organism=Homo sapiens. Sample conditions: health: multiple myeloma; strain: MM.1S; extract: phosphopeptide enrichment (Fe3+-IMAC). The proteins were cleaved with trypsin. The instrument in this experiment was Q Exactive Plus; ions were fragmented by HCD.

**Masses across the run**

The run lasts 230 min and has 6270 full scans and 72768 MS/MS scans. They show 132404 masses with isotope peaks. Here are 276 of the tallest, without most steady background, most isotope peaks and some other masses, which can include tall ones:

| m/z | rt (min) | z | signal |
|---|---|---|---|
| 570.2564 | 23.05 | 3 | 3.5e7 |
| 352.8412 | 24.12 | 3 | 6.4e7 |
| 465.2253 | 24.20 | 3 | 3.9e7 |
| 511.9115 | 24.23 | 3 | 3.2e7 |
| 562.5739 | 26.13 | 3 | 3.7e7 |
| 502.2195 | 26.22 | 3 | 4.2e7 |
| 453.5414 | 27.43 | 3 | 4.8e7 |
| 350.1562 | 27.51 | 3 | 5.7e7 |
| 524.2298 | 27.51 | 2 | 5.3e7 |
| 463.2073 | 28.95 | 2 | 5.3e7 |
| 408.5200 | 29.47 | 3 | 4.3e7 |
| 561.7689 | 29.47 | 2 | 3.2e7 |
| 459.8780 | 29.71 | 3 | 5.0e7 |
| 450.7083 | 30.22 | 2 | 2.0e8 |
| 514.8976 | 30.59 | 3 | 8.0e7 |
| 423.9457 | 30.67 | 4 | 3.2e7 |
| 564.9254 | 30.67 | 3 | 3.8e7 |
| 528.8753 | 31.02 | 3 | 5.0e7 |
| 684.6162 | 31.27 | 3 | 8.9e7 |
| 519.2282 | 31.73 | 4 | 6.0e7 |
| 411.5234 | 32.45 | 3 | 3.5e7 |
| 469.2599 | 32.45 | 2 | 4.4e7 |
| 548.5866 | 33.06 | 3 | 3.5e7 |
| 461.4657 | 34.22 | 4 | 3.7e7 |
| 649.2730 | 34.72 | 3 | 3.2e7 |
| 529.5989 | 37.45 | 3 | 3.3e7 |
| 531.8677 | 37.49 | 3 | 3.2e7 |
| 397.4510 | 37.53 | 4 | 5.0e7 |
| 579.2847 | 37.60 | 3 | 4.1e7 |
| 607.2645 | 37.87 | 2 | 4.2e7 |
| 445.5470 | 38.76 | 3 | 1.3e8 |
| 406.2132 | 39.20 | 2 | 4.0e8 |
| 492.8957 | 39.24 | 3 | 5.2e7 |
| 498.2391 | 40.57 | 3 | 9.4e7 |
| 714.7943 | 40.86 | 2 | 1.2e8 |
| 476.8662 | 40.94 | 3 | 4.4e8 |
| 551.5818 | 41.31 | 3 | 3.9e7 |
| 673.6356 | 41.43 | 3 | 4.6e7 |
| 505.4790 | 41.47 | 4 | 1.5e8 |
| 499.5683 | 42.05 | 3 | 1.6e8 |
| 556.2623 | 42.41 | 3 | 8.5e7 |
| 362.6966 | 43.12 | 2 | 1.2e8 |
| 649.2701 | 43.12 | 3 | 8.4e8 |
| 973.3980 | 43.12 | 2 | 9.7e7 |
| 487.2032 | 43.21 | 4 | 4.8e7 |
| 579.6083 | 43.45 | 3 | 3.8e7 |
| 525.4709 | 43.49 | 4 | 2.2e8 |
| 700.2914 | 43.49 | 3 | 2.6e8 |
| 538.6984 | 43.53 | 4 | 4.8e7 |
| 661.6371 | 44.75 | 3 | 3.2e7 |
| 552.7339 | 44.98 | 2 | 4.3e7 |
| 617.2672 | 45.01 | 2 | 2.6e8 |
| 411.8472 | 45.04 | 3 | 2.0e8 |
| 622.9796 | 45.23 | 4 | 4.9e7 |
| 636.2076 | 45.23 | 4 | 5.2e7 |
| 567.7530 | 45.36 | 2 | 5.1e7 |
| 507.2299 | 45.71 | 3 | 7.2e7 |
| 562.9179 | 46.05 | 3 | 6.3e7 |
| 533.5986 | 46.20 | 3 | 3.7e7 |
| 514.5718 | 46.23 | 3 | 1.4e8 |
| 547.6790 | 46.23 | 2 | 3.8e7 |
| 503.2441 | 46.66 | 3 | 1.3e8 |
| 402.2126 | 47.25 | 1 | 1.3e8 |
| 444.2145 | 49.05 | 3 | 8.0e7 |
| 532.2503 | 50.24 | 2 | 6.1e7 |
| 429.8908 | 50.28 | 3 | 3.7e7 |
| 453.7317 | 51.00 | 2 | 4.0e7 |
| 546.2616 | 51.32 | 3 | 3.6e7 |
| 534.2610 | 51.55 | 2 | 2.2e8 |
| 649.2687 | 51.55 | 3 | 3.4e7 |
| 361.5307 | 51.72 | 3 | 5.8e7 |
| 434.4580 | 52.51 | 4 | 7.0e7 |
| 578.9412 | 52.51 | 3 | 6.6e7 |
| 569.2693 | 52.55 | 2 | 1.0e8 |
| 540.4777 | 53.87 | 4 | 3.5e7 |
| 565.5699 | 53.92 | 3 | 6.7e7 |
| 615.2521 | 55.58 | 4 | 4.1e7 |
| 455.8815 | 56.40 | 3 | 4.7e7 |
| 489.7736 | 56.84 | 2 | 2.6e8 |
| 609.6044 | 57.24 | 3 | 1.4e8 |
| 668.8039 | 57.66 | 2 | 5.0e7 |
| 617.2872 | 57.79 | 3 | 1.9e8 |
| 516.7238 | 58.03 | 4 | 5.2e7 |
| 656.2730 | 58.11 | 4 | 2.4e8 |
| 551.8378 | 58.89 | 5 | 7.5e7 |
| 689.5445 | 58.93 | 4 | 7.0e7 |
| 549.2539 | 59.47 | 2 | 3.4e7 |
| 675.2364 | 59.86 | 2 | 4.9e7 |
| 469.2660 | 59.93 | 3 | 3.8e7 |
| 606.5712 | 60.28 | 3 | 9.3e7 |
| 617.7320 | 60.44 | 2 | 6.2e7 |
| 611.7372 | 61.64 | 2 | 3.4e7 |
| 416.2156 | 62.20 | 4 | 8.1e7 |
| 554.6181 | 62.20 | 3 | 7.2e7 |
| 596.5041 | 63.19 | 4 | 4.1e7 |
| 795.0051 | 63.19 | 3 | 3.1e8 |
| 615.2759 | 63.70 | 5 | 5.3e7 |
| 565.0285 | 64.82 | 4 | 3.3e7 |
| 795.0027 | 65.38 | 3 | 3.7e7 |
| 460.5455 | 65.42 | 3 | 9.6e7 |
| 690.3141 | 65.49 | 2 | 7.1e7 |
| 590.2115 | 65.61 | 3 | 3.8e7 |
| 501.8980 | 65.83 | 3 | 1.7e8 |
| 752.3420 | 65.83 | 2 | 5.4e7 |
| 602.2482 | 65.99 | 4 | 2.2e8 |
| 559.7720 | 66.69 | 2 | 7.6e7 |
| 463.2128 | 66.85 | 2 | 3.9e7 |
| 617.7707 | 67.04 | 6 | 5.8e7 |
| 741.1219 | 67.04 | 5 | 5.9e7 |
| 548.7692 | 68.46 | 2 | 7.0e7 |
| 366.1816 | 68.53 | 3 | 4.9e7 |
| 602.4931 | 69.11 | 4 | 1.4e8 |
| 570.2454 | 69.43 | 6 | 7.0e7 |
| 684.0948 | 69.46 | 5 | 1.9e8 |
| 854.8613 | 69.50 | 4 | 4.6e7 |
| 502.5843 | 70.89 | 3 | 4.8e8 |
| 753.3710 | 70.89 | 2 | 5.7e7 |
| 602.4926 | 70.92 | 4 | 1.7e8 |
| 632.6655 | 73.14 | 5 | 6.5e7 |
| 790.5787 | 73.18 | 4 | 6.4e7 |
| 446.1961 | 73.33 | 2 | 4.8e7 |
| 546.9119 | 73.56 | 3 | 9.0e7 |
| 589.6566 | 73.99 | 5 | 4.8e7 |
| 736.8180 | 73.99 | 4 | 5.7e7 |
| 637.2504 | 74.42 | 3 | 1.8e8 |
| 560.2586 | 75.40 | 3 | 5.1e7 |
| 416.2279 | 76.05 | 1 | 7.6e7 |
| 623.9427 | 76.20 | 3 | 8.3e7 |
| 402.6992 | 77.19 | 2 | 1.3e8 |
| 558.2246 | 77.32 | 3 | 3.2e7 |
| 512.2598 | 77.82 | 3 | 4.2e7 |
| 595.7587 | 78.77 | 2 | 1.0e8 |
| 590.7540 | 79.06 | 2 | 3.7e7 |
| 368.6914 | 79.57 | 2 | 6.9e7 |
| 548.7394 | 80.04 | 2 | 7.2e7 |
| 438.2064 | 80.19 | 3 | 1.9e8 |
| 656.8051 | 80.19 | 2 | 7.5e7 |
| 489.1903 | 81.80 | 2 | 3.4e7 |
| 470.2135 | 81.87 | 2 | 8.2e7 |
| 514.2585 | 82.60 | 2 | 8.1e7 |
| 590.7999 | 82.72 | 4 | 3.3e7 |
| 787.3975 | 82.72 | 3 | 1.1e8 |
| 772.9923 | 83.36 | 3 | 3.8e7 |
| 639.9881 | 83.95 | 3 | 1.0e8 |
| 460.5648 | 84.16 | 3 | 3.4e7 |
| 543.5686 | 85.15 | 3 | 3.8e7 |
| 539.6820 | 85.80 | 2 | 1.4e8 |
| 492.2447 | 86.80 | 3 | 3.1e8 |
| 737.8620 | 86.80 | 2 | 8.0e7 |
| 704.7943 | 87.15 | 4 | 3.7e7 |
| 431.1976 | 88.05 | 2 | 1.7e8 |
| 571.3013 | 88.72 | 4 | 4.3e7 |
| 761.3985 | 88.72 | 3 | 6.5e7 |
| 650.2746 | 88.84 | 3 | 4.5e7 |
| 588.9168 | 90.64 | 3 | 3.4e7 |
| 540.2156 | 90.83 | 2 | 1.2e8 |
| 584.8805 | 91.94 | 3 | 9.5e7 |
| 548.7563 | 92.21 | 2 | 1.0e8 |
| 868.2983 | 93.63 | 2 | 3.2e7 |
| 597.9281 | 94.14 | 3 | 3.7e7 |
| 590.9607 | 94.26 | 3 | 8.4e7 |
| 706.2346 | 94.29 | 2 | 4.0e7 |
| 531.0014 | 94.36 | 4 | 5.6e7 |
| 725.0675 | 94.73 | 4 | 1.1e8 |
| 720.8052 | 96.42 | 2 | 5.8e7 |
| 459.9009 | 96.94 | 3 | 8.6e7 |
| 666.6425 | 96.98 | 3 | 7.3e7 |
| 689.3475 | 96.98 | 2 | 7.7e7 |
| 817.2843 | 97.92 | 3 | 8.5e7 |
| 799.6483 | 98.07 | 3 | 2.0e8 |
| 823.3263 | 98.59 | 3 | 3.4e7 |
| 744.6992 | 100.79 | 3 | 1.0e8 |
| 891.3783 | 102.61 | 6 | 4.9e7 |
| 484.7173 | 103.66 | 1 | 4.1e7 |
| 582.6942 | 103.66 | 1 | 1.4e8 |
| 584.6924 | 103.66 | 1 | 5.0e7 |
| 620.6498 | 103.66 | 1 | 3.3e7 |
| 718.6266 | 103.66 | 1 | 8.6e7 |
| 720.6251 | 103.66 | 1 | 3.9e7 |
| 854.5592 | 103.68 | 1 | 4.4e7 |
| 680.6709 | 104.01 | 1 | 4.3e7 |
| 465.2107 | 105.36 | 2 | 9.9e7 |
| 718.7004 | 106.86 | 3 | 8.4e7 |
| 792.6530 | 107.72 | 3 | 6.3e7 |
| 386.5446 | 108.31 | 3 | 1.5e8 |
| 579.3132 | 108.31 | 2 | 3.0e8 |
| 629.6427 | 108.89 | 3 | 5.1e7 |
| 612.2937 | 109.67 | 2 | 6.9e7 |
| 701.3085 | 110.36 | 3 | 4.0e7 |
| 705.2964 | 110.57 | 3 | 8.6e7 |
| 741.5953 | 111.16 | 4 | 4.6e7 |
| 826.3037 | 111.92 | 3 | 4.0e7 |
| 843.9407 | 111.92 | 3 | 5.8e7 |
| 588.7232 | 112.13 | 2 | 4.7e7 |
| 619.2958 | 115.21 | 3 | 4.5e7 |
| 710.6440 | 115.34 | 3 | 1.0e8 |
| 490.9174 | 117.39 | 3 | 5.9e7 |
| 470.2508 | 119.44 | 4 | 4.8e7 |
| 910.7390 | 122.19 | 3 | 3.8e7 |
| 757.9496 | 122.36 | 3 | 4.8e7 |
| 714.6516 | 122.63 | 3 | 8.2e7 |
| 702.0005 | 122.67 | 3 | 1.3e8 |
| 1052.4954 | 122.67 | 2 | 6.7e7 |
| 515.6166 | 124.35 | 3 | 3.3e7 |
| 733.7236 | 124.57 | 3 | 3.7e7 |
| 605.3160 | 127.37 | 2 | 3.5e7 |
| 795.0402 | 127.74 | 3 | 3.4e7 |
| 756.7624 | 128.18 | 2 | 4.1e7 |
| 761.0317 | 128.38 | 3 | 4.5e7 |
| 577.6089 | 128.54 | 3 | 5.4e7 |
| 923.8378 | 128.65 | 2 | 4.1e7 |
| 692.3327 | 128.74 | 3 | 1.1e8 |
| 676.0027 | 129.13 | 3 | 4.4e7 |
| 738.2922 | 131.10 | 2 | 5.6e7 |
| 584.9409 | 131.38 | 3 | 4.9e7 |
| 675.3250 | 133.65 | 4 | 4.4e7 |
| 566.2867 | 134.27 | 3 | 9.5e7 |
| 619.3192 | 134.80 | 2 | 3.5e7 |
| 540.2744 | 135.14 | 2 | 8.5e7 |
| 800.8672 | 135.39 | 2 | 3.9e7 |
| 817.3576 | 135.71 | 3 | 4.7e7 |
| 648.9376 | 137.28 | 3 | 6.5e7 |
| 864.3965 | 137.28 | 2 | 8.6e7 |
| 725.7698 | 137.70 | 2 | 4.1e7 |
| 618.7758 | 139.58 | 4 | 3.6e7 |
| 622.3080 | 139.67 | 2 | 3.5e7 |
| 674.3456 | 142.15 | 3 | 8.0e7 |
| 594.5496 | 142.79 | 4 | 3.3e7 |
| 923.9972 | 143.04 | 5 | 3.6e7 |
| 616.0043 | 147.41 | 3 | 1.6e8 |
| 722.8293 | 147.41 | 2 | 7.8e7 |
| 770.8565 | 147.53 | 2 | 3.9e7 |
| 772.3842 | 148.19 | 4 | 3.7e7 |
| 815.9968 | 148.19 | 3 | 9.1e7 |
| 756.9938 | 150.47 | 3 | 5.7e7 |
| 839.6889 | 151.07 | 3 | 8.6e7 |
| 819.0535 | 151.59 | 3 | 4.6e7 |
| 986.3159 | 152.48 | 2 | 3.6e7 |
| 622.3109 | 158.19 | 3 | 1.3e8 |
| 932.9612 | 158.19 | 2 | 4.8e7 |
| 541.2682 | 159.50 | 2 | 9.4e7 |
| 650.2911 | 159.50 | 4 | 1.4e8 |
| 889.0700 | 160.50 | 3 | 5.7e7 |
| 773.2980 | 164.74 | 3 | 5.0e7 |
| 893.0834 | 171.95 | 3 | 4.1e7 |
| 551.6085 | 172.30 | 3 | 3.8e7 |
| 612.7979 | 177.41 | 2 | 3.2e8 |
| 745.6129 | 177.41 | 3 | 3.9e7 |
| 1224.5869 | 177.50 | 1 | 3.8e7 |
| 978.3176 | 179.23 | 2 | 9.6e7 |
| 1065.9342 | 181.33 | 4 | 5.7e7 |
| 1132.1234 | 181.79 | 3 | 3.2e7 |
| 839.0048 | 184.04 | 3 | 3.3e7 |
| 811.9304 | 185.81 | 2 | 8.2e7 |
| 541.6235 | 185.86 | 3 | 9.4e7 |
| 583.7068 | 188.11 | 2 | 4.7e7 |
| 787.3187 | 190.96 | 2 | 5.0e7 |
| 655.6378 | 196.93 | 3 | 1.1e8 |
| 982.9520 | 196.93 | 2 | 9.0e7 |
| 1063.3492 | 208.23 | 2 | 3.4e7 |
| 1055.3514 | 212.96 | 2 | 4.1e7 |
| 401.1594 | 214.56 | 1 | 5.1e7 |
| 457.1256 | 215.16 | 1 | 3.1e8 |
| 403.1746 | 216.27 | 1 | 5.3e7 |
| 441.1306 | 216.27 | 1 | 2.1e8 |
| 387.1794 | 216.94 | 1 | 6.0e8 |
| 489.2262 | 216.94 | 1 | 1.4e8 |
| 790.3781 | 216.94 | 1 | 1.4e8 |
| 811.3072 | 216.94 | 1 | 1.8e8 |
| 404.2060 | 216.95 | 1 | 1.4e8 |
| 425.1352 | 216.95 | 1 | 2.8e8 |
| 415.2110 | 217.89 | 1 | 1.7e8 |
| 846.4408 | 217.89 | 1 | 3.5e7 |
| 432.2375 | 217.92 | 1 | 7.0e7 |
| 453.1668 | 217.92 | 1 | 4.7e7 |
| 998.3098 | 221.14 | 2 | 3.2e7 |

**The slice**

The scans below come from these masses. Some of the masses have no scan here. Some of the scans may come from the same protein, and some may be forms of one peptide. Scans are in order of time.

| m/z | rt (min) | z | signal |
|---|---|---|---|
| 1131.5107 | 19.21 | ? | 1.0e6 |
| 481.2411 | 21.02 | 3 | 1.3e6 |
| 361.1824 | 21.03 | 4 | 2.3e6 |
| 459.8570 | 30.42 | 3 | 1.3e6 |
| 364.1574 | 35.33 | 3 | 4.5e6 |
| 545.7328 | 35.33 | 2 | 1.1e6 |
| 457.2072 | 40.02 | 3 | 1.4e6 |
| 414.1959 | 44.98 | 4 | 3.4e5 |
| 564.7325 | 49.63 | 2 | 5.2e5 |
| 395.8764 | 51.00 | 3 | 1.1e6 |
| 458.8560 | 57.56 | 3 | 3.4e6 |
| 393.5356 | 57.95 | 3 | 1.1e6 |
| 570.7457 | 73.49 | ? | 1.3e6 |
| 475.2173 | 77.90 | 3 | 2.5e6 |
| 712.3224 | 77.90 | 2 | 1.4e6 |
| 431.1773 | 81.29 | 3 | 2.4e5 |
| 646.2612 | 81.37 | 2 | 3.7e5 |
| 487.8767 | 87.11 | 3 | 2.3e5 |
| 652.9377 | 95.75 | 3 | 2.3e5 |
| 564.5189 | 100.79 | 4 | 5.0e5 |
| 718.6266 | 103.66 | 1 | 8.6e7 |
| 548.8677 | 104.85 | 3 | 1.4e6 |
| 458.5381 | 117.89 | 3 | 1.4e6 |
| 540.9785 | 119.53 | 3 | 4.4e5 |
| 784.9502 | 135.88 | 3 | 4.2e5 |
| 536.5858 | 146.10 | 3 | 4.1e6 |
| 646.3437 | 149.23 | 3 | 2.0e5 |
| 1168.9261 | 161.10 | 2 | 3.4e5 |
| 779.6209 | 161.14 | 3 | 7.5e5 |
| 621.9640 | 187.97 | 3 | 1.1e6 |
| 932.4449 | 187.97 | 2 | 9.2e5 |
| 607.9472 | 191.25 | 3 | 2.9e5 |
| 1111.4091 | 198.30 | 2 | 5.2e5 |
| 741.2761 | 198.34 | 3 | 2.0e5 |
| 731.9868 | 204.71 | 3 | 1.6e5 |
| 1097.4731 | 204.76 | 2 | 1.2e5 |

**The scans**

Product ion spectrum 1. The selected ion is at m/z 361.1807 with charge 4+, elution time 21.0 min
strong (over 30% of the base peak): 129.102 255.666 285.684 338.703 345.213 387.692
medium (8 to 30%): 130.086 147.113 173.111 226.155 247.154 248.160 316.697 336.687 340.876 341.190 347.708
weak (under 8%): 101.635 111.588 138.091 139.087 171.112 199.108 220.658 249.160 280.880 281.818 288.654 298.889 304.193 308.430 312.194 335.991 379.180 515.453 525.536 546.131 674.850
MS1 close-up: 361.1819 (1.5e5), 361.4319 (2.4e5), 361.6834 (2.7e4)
Rank 1: KEPQEPEVC(cam)PTK (90%)
Protein: Isoform 3 of Ligand-dependent corepressor (LCOR, Q96JN0-3)
Annotated peaks: 147.113 -> y1, 248.160 -> y2, 345.213 -> y3, 173.111 -> y3++, 129.102 -> y1-H2O, 130.086 -> y1-NH3

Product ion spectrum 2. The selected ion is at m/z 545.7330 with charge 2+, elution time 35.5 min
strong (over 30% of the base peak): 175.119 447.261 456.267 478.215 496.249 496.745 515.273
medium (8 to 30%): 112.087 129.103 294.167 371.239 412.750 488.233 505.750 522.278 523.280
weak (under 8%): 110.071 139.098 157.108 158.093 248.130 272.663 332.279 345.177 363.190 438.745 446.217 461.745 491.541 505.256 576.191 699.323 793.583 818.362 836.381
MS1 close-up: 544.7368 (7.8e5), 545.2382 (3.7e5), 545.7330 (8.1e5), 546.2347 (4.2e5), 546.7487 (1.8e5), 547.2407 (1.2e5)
Rank 1: RHS(ph)DPWGR (99%)
Protein: PHD finger protein 3 (PHF3, Q92576)
Annotated peaks: 175.119 -> y1, 515.273 -> y4, 294.167 -> b2, 576.191 -> b4, 157.108 -> y1-H2O, 158.093 -> y1-NH3, 699.323 -> y6-H3PO4, 836.381 -> y7-H3PO4, 363.190 -> b3-H3PO4, 478.215 -> b4-H3PO4, 818.362 -> b7-H3PO4, 496.745 -> precursor-H3PO4++, 110.071 -> H immonium, 112.087 -> R-NH3 immonium

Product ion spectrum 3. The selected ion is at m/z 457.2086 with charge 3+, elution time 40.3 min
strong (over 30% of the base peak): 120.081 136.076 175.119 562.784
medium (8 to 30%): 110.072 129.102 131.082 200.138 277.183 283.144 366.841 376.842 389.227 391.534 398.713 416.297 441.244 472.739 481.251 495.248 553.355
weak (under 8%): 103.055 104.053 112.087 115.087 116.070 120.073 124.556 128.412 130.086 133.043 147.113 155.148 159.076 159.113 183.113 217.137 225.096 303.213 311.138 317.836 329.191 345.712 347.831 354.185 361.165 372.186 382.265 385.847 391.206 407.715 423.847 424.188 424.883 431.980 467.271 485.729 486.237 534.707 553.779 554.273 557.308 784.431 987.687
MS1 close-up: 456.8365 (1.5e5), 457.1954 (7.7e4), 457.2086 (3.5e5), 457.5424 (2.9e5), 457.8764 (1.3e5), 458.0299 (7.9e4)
Rank 1: FYS(ph)DSHHLKR (99%)
Protein: PHD finger protein 3 (PHF3, Q92576)
Annotated peaks: 175.119 -> y1, 303.213 -> y2, 416.297 -> y3, 553.355 -> y4, 277.183 -> y4++, 345.712 -> y5++, 389.227 -> y6++, 311.138 -> b2, 200.138 -> y3-NH3++, 481.251 -> y8-H3PO4++, 562.784 -> y9-H3PO4++, 283.144 -> a2, 225.096 -> int. SH, 110.072 -> H immonium, 112.087 -> R-NH3 immonium, 120.081 -> F immonium, 136.076 -> Y immonium

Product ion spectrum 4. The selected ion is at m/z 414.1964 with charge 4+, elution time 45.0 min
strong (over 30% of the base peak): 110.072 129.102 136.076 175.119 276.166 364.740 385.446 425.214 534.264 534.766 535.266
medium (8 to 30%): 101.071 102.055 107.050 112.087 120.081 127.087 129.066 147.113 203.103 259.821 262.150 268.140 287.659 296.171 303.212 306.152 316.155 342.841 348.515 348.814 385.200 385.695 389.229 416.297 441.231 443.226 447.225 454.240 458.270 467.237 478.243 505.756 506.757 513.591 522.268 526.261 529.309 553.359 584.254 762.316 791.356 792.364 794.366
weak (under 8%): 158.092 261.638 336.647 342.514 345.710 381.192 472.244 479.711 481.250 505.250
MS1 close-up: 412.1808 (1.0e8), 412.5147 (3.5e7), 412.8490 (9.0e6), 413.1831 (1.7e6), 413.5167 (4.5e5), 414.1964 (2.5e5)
Relative to scan 3, this peptide measures about 284.15 Da heavier. Shared peaks include that scan's y1, y2, y3, y4, y5++ and y6++.
Rank 1: QRFYS(ph)DSHHLKR (65%) or QRFY(ph)SDSHHLKR (20%) or QRFYSDS(ph)HHLKR (10%)
Same sequence; the site is what is uncertain.
Protein: PHD finger protein 3 (PHF3, Q92576)
Annotated peaks under the best match: 175.119 -> y1, 303.212 -> y2, 416.297 -> y3, 553.359 -> y4, 345.710 -> y5++, 389.229 -> y6++, 259.821 -> y6+++, 158.092 -> y1-NH3, 481.250 -> y8-H3PO4++, 268.140 -> b2-NH3, 101.071 -> a1, 467.237 -> int. RFY, 110.072 -> H immonium, 112.087 -> R-NH3 immonium, 120.081 -> F immonium, 136.076 -> Y immonium

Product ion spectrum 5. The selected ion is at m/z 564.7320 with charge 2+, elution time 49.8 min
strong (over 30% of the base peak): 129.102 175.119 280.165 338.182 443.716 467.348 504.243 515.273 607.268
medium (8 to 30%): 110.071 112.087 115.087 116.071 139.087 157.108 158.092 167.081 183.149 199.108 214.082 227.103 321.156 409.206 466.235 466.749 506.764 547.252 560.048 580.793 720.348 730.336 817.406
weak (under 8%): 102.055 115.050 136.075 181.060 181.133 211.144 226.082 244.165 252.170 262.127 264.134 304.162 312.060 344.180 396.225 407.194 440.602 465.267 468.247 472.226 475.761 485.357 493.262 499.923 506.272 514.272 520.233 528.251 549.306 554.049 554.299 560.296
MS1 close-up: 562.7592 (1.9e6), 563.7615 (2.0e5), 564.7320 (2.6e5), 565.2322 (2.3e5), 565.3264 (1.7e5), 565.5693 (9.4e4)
Rank 1: SGS(ph)PISSEER (98%)
Protein: DNA-directed RNA polymerase II subunit GRINL1A (POLR2M, P0CAP2)
Annotated peaks: 175.119 -> y1, 304.162 -> y2, 520.233 -> y4, 607.268 -> y5, 720.348 -> y6, 817.406 -> y7, 409.206 -> y7++, 312.060 -> b3, 157.108 -> y1-H2O, 158.092 -> y1-NH3, 443.716 -> y8-H3PO4++, 472.226 -> y9-H3PO4++, 214.082 -> b3-H3PO4, 102.055 -> E immonium, 112.087 -> R-NH3 immonium

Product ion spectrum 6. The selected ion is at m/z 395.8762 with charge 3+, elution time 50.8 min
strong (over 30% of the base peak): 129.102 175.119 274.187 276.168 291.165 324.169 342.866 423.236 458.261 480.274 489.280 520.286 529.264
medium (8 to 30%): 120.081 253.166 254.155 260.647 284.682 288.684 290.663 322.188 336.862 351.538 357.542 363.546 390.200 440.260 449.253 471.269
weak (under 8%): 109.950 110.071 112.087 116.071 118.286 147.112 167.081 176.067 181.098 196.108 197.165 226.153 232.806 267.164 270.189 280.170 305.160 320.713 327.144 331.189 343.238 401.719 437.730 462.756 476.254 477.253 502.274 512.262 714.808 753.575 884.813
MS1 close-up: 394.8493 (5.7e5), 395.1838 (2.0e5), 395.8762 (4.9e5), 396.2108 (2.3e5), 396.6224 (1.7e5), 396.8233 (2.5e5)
Rank 1: KIRT(ph)SPTFR (90%)
Annotated peaks: 175.119 -> y1, 322.188 -> y2, 423.236 -> y3, 520.286 -> y4, 260.647 -> y4++, 529.264 -> y8++, 305.160 -> y2-NH3, 502.274 -> y4-H2O, 480.274 -> y8-H3PO4++, 284.682 -> b5-H3PO4++, 390.200 -> precursor-NH3+++, 112.087 -> R-NH3 immonium, 120.081 -> F immonium

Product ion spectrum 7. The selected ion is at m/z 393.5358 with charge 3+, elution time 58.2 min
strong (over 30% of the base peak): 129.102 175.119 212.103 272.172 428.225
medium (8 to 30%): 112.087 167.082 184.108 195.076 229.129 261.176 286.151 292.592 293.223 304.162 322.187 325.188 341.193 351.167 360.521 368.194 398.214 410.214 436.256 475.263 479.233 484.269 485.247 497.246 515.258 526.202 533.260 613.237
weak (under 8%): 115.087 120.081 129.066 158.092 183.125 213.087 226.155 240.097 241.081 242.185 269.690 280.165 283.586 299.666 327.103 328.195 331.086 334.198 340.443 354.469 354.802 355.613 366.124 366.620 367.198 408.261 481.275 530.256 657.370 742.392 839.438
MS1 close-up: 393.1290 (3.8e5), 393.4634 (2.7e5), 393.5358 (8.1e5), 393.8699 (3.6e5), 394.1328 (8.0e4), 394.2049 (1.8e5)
Rank 1: IKPNLSSS(ph)PR (80%) or IKPNLSS(ph)SPR (15%)
Same sequence; the site is what is uncertain.
Protein: Isoform 3 of Ligand-dependent corepressor (LCOR, Q96JN0-3)
Annotated peaks under the best match: 175.119 -> y1, 272.172 -> y2, 526.202 -> y4, 613.237 -> y5, 533.260 -> y9++, 242.185 -> b2, 158.092 -> y1-NH3, 341.193 -> y3-H3PO4, 428.225 -> y4-H3PO4, 515.258 -> y5-H3PO4, 742.392 -> y7-H3PO4, 839.438 -> y8-H3PO4, 484.269 -> y9-H3PO4++, 436.256 -> b4-NH3, 325.188 -> int. PNL, 112.087 -> R-NH3 immonium

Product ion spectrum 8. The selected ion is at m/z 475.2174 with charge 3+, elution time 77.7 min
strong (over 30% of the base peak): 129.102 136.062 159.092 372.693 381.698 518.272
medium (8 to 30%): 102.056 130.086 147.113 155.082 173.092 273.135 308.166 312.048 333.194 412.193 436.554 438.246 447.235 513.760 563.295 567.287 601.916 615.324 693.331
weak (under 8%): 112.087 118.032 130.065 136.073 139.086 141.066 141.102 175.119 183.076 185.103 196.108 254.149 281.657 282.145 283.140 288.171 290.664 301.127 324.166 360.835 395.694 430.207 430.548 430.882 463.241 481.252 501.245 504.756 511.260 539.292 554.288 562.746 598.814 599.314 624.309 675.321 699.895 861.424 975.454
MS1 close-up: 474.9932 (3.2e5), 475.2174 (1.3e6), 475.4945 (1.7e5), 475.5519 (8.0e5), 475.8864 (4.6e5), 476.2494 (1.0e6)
Rank 1: EAVREGS(ph)PANWK (99%)
Protein: Actin-like protein 6A (ACTL6A, O96019)
Annotated peaks: 147.113 -> y1, 333.194 -> y2, 447.235 -> y3, 518.272 -> y4, 615.324 -> y5, 308.166 -> y5++, 562.746 -> y9++, 129.102 -> y1-H2O, 130.086 -> y1-NH3, 430.207 -> y3-NH3, 501.245 -> y4-NH3, 513.760 -> y9-H3PO4++, 563.295 -> y10-H3PO4++, 598.814 -> y11-H3PO4++, 183.076 -> b2-H2O, 282.145 -> b3-H2O, 438.246 -> b4-H2O, 567.287 -> b5-H2O, 624.309 -> b6-H2O, 102.056 -> a1, 173.092 -> a2, 283.140 -> int. PAN, 112.087 -> R-NH3 immonium, 159.092 -> W immonium, 599.314 -> y11-H3PO4++ iso1

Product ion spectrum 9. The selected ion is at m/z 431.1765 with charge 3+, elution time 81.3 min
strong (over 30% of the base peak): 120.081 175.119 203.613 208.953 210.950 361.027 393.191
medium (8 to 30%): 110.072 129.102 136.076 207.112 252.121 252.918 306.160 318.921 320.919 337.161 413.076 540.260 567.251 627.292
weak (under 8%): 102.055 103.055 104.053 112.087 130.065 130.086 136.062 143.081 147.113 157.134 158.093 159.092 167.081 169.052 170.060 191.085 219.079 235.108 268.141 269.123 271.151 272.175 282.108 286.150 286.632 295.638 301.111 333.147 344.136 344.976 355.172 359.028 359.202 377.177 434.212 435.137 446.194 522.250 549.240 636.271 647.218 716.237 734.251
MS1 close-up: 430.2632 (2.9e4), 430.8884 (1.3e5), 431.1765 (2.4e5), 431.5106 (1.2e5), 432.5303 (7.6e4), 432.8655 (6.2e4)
Rank 1: ERS(ph)PDSFSMR (99%)
Protein: X-linked retinitis pigmentosa GTPase regulator (RPGR, Q92834)
Annotated peaks: 175.119 -> y1, 306.160 -> y2, 393.191 -> y3, 540.260 -> y4, 627.292 -> y5, 286.150 -> b2, 158.093 -> y1-NH3, 522.250 -> y4-H2O, 268.141 -> b2-H2O, 269.123 -> b2-NH3, 355.172 -> b3-H3PO4, 435.137 -> b3-H2O, 567.251 -> b5-H3PO4, 647.218 -> b5-H2O, 734.251 -> b6-H2O, 102.055 -> a1, 104.053 -> M immonium, 112.087 -> R-NH3 immonium, 120.081 -> F immonium

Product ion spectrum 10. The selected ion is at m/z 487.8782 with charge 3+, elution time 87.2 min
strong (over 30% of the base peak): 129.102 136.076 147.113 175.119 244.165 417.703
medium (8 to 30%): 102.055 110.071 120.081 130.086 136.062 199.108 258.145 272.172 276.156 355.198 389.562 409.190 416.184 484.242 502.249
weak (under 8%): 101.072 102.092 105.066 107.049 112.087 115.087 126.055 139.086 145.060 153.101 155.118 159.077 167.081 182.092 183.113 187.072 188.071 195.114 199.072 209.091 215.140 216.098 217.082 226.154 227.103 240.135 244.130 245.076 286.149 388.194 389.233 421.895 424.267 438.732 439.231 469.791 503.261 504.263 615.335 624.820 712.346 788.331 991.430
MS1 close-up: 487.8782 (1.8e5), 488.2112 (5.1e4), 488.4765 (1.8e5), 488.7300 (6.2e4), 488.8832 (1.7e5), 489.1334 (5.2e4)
Rank 1: KDEGSY(ph)SLEEPK (35%) or KDEGSYS(ph)LEEPK (35%) or KDEGS(ph)YSLEEPK (20%)
Same sequence; the site is what is uncertain.
Protein: Syndecan-1 (SDC1, P18827)
Annotated peaks under the best match: 147.113 -> y1, 244.165 -> y2, 502.249 -> y4, 615.335 -> y5, 244.130 -> b2, 129.102 -> y1-H2O, 130.086 -> y1-NH3, 226.154 -> y2-H2O, 355.198 -> y3-H2O, 484.242 -> y4-H2O, 227.103 -> b2-NH3, 102.055 -> E immonium, 136.076 -> Y immonium

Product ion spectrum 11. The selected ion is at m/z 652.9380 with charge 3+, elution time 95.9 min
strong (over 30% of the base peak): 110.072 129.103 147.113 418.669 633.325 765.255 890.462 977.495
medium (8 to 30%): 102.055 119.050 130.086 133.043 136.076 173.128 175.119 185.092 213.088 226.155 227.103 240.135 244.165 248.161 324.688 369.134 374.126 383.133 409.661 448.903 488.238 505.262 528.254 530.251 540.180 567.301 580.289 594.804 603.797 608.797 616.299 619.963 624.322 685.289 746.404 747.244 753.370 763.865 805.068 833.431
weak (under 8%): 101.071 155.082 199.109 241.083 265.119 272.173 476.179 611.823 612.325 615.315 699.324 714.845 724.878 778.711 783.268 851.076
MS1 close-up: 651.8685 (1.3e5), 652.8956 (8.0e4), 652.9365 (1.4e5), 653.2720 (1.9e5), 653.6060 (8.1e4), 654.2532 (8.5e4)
Rank 1: RS(ph)TDSS(ph)SVSGSLQQETK (25%) or RS(ph)TDSSS(ph)VSGSLQQETK (15%) or RS(ph)TDS(ph)SSVSGSLQQETK (15%) or RST(ph)DSS(ph)SVSGSLQQETK (10%)
Same sequence; the site is what is uncertain.
Protein: Caspase activity and apoptosis inhibitor 1 (CAAP1, Q9H8G2), if the peptide is right
Annotated peaks under the best match: 147.113 -> y1, 248.161 -> y2, 505.262 -> y4, 633.325 -> y5, 746.404 -> y6, 833.431 -> y7, 890.462 -> y8, 977.495 -> y9, 540.180 -> b4, 129.103 -> y1-H2O, 130.086 -> y1-NH3, 488.238 -> y4-NH3, 615.315 -> y5-H2O, 616.299 -> y5-NH3, 265.119 -> b5-H3PO4++, 783.268 -> b7-H3PO4, 101.071 -> Q immonium, 102.055 -> E immonium

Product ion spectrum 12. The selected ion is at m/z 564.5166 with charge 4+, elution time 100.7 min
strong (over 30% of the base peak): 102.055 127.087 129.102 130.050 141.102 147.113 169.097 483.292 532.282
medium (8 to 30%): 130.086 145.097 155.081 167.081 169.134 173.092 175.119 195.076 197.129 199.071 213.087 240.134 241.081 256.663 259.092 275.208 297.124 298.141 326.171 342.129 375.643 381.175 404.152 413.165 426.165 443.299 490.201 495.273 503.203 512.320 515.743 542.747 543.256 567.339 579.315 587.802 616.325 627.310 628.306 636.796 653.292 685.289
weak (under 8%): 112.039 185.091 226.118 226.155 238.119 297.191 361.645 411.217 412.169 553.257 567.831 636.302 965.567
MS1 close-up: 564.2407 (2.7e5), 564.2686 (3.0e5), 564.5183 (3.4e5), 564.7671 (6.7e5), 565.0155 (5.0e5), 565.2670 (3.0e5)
Rank 1: EETTSHLRSC(cam)EY(ph)KGRPPK (30%) or EETTS(ph)HLRSC(cam)EYKGRPPK (10%) or EET(ph)TSHLRSC(cam)EYKGRPPK (5%) or EETTSHLRS(ph)C(cam)EYKGRPPK (5%)
Same sequence; the site is what is uncertain.
Protein: Isoform LMW of Kininogen-1 (KNG1, P01042-2) (or a close relative), if the peptide is right
Annotated peaks under the best match: 147.113 -> y1, 259.092 -> b2, 685.289 -> b6, 129.102 -> y1-H2O, 130.086 -> y1-NH3, 226.155 -> y2-H2O, 241.081 -> b2-H2O, 342.129 -> b3-H2O, 102.055 -> a1

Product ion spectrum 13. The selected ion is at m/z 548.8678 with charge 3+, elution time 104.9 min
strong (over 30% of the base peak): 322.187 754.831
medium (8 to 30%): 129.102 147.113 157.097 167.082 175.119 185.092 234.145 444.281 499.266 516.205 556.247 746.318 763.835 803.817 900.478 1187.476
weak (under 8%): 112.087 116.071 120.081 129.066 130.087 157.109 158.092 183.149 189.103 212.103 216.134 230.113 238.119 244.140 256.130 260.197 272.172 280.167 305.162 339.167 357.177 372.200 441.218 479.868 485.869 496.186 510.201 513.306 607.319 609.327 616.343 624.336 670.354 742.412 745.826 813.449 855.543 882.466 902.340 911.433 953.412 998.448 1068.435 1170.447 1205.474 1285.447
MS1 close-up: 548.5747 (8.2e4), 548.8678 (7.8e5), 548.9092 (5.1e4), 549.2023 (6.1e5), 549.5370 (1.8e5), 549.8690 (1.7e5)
Rank 1: no confident match

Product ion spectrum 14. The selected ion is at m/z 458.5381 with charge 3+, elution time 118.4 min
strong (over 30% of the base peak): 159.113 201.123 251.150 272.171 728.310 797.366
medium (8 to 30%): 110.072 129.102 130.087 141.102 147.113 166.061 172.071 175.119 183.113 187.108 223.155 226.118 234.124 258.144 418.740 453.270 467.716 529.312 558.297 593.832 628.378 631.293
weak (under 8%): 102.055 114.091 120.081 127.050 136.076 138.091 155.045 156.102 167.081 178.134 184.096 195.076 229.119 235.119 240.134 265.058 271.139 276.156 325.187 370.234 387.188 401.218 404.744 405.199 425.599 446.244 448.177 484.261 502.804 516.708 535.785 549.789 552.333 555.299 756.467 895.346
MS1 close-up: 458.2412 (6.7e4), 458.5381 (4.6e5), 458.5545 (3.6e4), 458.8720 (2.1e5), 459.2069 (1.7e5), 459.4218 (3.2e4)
Rank 1: DLLHPS(ph)PEEEK (99%)
Protein: Small ribosomal subunit protein eS27 (RPS27, P42677)
Annotated peaks: 147.113 -> y1, 276.156 -> y2, 405.199 -> y3, 631.293 -> y5, 895.346 -> y7, 448.177 -> y7++, 516.708 -> y8++, 229.119 -> b2, 240.134 -> b4++, 129.102 -> y1-H2O, 130.087 -> y1-NH3, 258.144 -> y2-H2O, 387.188 -> y3-H2O, 797.366 -> y7-H3PO4, 467.716 -> y8-H3PO4++, 201.123 -> a2, 102.055 -> E immonium, 110.072 -> H immonium

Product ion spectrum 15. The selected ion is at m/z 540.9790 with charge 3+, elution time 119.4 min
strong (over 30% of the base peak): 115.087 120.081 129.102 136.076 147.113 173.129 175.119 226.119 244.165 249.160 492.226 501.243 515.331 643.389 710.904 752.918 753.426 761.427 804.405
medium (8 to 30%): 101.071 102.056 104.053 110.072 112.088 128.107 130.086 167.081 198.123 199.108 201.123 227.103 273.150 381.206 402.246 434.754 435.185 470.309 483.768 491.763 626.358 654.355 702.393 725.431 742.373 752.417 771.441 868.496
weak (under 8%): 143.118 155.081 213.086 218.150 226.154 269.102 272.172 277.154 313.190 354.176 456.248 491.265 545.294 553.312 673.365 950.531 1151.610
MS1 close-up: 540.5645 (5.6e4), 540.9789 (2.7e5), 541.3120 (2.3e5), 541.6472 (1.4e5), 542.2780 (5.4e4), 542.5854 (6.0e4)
Rank 1: VTLRPGEPQQLQVR (99%)
Protein: Integrin beta-7 (ITGB7, P26010)
Annotated peaks: 175.119 -> y1, 402.246 -> y3, 515.331 -> y4, 643.389 -> y5, 771.441 -> y6, 868.496 -> y7, 434.754 -> y7++, 1151.610 -> y10, 710.904 -> y12++, 761.427 -> y13++, 201.123 -> b2, 470.309 -> b4, 753.426 -> b7, 626.358 -> y5-NH3, 702.393 -> y12-NH3++, 752.417 -> y13-H2O++, 752.918 -> y13-NH3++, 545.294 -> b10-NH3++, 173.129 -> a2, 725.431 -> a7, 155.081 -> int. PG, 198.123 -> int. PQ-CO, 199.108 -> int. EP-CO, 226.119 -> int. PQ, 227.103 -> int. EP, 354.176 -> int. PQQ, 101.071 -> Q immonium, 102.056 -> E immonium, 112.088 -> R-NH3 immonium

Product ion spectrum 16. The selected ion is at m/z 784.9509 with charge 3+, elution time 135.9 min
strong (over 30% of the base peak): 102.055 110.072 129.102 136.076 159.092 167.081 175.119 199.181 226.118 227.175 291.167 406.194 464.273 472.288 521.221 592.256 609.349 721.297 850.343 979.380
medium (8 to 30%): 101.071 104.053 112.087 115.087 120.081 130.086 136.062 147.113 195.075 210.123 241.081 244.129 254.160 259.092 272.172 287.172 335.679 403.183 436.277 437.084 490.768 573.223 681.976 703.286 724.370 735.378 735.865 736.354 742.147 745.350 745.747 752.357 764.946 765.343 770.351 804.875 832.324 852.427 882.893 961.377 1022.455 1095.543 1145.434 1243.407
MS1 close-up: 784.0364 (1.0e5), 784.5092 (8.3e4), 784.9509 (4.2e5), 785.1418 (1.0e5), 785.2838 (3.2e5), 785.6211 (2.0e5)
Rank 1: ILEGDNGM(ox)DS(ph)DMEEEADDGSK (60%) or ILEGDNGMDS(ph)DM(ox)EEEADDGSK (35%)
Same sequence; the site is what is uncertain.
Protein: Caspase activity and apoptosis inhibitor 1 (CAAP1, Q9H8G2)
Annotated peaks under the best match: 147.113 -> y1, 291.167 -> y3, 406.194 -> y4, 521.221 -> y5, 592.256 -> y6, 721.297 -> y7, 850.343 -> y8, 979.380 -> y9, 227.175 -> b2, 961.377 -> b9, 1243.407 -> b11, 129.102 -> y1-H2O, 130.086 -> y1-NH3, 703.286 -> y7-H2O, 832.324 -> y8-H2O, 1145.434 -> b11-H3PO4, 199.181 -> a2, 102.055 -> E immonium, 104.053 -> M immonium

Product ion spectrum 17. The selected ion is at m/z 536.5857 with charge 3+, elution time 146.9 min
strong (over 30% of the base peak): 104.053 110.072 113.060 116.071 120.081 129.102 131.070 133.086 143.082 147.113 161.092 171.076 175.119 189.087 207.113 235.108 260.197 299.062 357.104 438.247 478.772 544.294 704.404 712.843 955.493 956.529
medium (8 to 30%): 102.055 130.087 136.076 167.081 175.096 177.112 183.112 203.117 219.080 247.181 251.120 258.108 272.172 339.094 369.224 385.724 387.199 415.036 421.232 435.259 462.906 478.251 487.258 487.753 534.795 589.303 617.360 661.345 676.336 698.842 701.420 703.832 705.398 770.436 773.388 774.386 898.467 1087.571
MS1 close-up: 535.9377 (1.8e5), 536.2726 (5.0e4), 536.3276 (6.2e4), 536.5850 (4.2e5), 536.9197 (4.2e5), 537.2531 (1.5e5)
Rank 1: LS(ph)GSDLGGHSSLLER (70%) or LSGS(ph)DLGGHSSLLER (25%)
Same sequence; the site is what is uncertain.
Protein: Pericentrin (PCNT, O95613)
Annotated peaks under the best match: 175.119 -> y1, 617.360 -> y5, 704.404 -> y6, 421.232 -> y7++, 898.467 -> y8, 955.493 -> y9, 478.251 -> y9++, 534.795 -> y10++, 698.842 -> y14-H3PO4++, 183.112 -> b2-H3PO4, 102.055 -> E immonium, 110.072 -> H immonium

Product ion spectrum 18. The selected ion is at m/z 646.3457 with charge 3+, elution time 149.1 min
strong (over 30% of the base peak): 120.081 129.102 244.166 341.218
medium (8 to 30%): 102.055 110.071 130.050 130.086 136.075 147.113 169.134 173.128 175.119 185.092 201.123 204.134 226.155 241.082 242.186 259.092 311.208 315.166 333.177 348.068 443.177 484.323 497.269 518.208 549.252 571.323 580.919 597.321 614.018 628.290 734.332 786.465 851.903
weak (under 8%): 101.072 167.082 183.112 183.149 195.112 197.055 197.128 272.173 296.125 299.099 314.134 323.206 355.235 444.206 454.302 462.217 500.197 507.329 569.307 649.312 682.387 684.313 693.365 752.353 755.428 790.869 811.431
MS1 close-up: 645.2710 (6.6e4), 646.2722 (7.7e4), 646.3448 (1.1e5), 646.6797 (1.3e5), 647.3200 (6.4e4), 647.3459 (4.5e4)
Rank 1: KIS(ph)PVKFSNTDSVLPPK (90%)
Protein: Tyrosyl-DNA phosphodiesterase 1 (TDP1, Q9NUW8)
Annotated peaks: 147.113 -> y1, 244.166 -> y2, 341.218 -> y3, 454.302 -> y4, 755.428 -> y7, 242.186 -> b2, 649.312 -> b11++, 129.102 -> y1-H2O, 130.086 -> y1-NH3, 226.155 -> y2-H2O, 323.206 -> y3-H2O, 311.208 -> b3-H3PO4, 507.329 -> b5-H3PO4, 684.313 -> b12-NH3++, 120.081 -> F immonium

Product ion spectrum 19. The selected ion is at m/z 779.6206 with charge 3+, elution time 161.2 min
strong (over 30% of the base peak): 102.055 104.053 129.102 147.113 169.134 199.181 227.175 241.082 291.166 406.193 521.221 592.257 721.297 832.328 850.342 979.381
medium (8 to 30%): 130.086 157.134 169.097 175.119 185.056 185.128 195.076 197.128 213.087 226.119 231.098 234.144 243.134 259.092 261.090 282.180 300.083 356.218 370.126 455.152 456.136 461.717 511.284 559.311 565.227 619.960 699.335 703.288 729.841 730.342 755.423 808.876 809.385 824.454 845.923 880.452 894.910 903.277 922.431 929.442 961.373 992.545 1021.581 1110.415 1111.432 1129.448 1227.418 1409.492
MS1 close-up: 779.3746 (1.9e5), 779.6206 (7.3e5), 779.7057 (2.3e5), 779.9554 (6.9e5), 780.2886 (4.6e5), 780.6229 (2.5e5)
Rank 1: ILEGDNGMDS(ph)DMEEEADDGSK (99%)
Protein: Caspase activity and apoptosis inhibitor 1 (CAAP1, Q9H8G2)
Annotated peaks: 147.113 -> y1, 234.144 -> y2, 291.166 -> y3, 406.193 -> y4, 521.221 -> y5, 592.257 -> y6, 721.297 -> y7, 850.342 -> y8, 979.381 -> y9, 1110.415 -> y10, 227.175 -> b2, 356.218 -> b3, 699.335 -> b7, 1227.418 -> b11, 129.102 -> y1-H2O, 130.086 -> y1-NH3, 703.288 -> y7-H2O, 832.328 -> y8-H2O, 961.373 -> y9-H2O, 1409.492 -> y13-H3PO4, 1129.448 -> b11-H3PO4, 199.181 -> a2, 231.098 -> int. EE-CO, 241.082 -> int. EE-H2O, 243.134 -> int. LE, 259.092 -> int. EE, 261.090 -> int. ME, 102.055 -> E immonium, 104.053 -> M immonium

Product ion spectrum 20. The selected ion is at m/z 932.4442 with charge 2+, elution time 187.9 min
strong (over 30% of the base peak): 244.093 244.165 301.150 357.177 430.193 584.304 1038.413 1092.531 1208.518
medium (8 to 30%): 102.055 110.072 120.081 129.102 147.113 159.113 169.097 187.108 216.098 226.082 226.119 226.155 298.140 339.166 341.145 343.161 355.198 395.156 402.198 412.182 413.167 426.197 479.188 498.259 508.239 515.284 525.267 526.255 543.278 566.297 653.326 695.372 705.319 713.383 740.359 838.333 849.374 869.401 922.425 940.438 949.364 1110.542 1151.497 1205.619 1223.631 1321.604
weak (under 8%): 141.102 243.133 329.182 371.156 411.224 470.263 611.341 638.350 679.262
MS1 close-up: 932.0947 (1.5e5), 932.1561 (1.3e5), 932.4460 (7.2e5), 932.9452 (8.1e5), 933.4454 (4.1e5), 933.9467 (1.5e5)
Rank 1: SVNEILGLAESS(ph)PNEPK (95%)
Protein: Caspase activity and apoptosis inhibitor 1 (CAAP1, Q9H8G2)
Annotated peaks: 147.113 -> y1, 244.165 -> y2, 584.304 -> y5, 838.333 -> y7, 1038.413 -> y9, 1151.497 -> y10, 1208.518 -> y11, 1321.604 -> y12, 187.108 -> b2, 301.150 -> b3, 430.193 -> b4, 543.278 -> b5, 713.383 -> b7, 129.102 -> y1-H2O, 226.155 -> y2-H2O, 355.198 -> y3-H2O, 566.297 -> y5-H2O, 653.326 -> y6-H3PO4, 740.359 -> y7-H3PO4, 869.401 -> y8-H3PO4, 949.364 -> y8-H2O, 940.438 -> y9-H3PO4, 1110.542 -> y11-H3PO4, 1223.631 -> y12-H3PO4, 169.097 -> b2-H2O, 412.182 -> b4-H2O, 413.167 -> b4-NH3, 525.267 -> b5-H2O, 526.255 -> b5-NH3, 638.350 -> b6-H2O, 695.372 -> b7-H2O, 159.113 -> a2, 402.198 -> a4, 515.284 -> a5, 216.098 -> int. NE-CO, 226.082 -> int. NE-H2O, 243.133 -> int. EI, 244.093 -> int. NE, 339.166 -> int. NEI-H2O, 341.145 -> int. PNE, 343.161 -> int. VNE, 357.177 -> int. NEI, 470.263 -> int. NEIL, 102.055 -> E immonium

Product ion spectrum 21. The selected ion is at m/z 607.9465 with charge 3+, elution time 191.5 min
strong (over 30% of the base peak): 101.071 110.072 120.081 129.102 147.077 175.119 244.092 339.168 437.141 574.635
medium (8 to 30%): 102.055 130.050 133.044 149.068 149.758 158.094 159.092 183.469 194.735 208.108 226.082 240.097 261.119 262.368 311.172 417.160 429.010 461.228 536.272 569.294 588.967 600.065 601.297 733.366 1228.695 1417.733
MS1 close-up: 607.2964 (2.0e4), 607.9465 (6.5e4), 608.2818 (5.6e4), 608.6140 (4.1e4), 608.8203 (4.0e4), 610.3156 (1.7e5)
Rank 1: no reliable match

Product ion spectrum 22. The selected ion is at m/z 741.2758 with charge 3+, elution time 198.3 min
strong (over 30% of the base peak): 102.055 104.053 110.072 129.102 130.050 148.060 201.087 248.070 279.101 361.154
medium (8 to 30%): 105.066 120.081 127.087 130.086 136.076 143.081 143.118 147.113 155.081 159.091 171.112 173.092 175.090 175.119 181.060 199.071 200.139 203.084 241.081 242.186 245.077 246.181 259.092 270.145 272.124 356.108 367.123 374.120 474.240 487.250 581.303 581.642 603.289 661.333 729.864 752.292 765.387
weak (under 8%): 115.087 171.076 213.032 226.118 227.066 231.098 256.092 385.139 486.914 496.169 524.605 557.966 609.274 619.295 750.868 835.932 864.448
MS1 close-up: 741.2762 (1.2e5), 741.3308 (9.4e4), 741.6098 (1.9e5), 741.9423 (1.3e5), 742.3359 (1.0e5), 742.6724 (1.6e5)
Rank 1: SC(cam)LLEEEEES(ph)GEEAAEAME (90%)
Protein: Ribonuclease P/MRP protein subunit POP5 (POP5, Q969H6)
Annotated peaks: 148.060 -> y1, 279.101 -> y2, 248.070 -> b2, 361.154 -> b3, 474.240 -> b4, 130.050 -> y1-H2O, 272.124 -> int. EAA, 102.055 -> E immonium, 104.053 -> M immonium

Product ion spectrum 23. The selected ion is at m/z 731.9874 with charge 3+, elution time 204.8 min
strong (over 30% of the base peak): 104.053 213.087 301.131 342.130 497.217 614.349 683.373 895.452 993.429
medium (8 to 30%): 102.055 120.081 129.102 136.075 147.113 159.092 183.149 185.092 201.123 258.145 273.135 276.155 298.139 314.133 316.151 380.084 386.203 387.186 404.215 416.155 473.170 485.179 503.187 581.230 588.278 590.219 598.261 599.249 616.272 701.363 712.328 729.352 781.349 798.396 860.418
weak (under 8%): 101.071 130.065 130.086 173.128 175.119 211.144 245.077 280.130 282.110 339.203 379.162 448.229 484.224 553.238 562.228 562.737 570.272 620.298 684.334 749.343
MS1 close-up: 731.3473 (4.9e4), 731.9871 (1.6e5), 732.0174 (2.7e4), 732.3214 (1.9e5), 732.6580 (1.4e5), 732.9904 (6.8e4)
Rank 1: NWDSLIPDEMPDS(ph)PIQEK (99%)
Protein: Pericentrin (PCNT, O95613)
Annotated peaks: 147.113 -> y1, 276.155 -> y2, 404.215 -> y3, 614.349 -> y5, 781.349 -> y6, 993.429 -> y8, 497.217 -> y8++, 562.737 -> y9++, 301.131 -> b2, 416.155 -> b3, 503.187 -> b4, 616.272 -> b5, 729.352 -> b6, 129.102 -> y1-H2O, 130.086 -> y1-NH3, 258.145 -> y2-H2O, 386.203 -> y3-H2O, 387.186 -> y3-NH3, 683.373 -> y6-H3PO4, 798.396 -> y7-H3PO4, 895.452 -> y8-H3PO4, 448.229 -> y8-H3PO4++, 485.179 -> b4-H2O, 598.261 -> b5-H2O, 599.249 -> b5-NH3, 712.328 -> b6-NH3, 273.135 -> a2, 588.278 -> a5, 701.363 -> a6, 173.128 -> int. SL-CO, 183.149 -> int. IP-CO, 185.092 -> int. PD-CO, 201.123 -> int. SL, 211.144 -> int. IP, 213.087 -> int. PD, 245.077 -> int. DE, 298.139 -> int. DSL-H2O, 316.151 -> int. DSL, 339.203 -> int. PIQ, 342.130 -> int. PDE, 380.084 -> int. PDS(ph), 473.170 -> int. PDEM, 590.219 -> int. PDS(ph)PI, 101.071 -> Q immonium, 102.055 -> E immonium, 104.053 -> M immonium, 159.092 -> W immonium

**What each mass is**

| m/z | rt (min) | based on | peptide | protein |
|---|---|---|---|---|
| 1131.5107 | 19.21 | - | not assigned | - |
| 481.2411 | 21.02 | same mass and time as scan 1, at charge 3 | KEPQEPEVC(cam)PTK | LCOR |
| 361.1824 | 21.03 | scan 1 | KEPQEPEVC(cam)PTK | LCOR |
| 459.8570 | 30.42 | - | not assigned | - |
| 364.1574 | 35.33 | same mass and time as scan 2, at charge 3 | RHS(ph)DPWGR | PHF3 |
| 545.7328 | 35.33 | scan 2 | RHS(ph)DPWGR | PHF3 |
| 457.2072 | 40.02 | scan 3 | FYS(ph)DSHHLKR | PHF3 |
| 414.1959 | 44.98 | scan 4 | QRFYS(ph)DSHHLKR (site uncertain) | PHF3 |
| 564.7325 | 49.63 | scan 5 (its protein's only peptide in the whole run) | SGS(ph)PISSEER | POLR2M (rests on one peptide) |
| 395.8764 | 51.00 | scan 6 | KIRT(ph)SPTFR | - |
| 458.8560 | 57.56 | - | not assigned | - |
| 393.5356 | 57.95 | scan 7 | IKPNLSSS(ph)PR (site uncertain) | LCOR |
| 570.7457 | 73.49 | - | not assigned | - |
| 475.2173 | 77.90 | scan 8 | EAVREGS(ph)PANWK | ACTL6A |
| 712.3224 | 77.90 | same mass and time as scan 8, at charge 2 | EAVREGS(ph)PANWK | ACTL6A |
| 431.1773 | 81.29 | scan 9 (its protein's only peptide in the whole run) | ERS(ph)PDSFSMR | RPGR (rests on one peptide) |
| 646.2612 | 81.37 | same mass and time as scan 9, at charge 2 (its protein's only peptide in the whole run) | ERS(ph)PDSFSMR | RPGR (rests on one peptide) |
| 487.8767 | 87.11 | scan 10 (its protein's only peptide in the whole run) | KDEGSY(ph)SLEEPK (site uncertain) | SDC1 (rests on one peptide) |
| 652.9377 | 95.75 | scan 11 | RS(ph)TDSS(ph)SVSGSLQQETK (only a guess) | CAAP1, if the peptide is right |
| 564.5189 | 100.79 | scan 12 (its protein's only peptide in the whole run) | EETTSHLRSC(cam)EY(ph)KGRPPK (only a guess) | KNG1 (or a close relative), if the peptide is right (rests on one peptide) |
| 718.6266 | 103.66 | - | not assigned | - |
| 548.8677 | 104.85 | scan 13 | not assigned | - |
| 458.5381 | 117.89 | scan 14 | DLLHPS(ph)PEEEK | RPS27 |
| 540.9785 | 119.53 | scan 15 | VTLRPGEPQQLQVR | ITGB7 |
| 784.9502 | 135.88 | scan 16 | ILEGDNGM(ox)DS(ph)DMEEEADDGSK (site uncertain) | CAAP1 |
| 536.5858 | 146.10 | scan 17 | LS(ph)GSDLGGHSSLLER (site uncertain) | PCNT |
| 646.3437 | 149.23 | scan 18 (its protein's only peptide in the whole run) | KIS(ph)PVKFSNTDSVLPPK | TDP1 (rests on one peptide) |
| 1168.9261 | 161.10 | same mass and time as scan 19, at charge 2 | ILEGDNGMDS(ph)DMEEEADDGSK | CAAP1 |
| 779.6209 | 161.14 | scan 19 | ILEGDNGMDS(ph)DMEEEADDGSK | CAAP1 |
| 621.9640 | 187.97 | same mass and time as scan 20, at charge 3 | SVNEILGLAESS(ph)PNEPK | CAAP1 |
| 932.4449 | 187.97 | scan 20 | SVNEILGLAESS(ph)PNEPK | CAAP1 |
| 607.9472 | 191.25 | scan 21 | not assigned | - |
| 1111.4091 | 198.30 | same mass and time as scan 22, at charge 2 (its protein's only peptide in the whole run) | SC(cam)LLEEEEES(ph)GEEAAEAME | POP5 (rests on one peptide) |
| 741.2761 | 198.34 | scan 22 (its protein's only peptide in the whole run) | SC(cam)LLEEEEES(ph)GEEAAEAME | POP5 (rests on one peptide) |
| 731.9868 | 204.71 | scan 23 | NWDSLIPDEMPDS(ph)PIQEK | PCNT |
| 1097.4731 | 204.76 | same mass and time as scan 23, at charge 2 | NWDSLIPDEMPDS(ph)PIQEK | PCNT |

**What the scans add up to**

- Scans 1 and 7: 2 peptides of Isoform 3 of Ligand-dependent corepressor (LCOR, Q96JN0-3). These scans cover residues 586-607 of its 1557 residues.
- Scans 2, 3 and 4: 3 peptides of PHD finger protein 3 (PHF3, Q92576). These scans cover residues 1896-1903 and 1921-1932 of its 2039 residues.
- Scans 16, 19 and 20: 2 peptides of Caspase activity and apoptosis inhibitor 1 (CAAP1, Q9H8G2). These scans cover residues 194-214 and 301-317 of its 361 residues. Scan 11 may belong here too.
- Scans 17 and 23: 2 peptides of Pericentrin (PCNT, O95613). These scans cover residues 2165-2182 and 2476-2490 of its 3336 residues.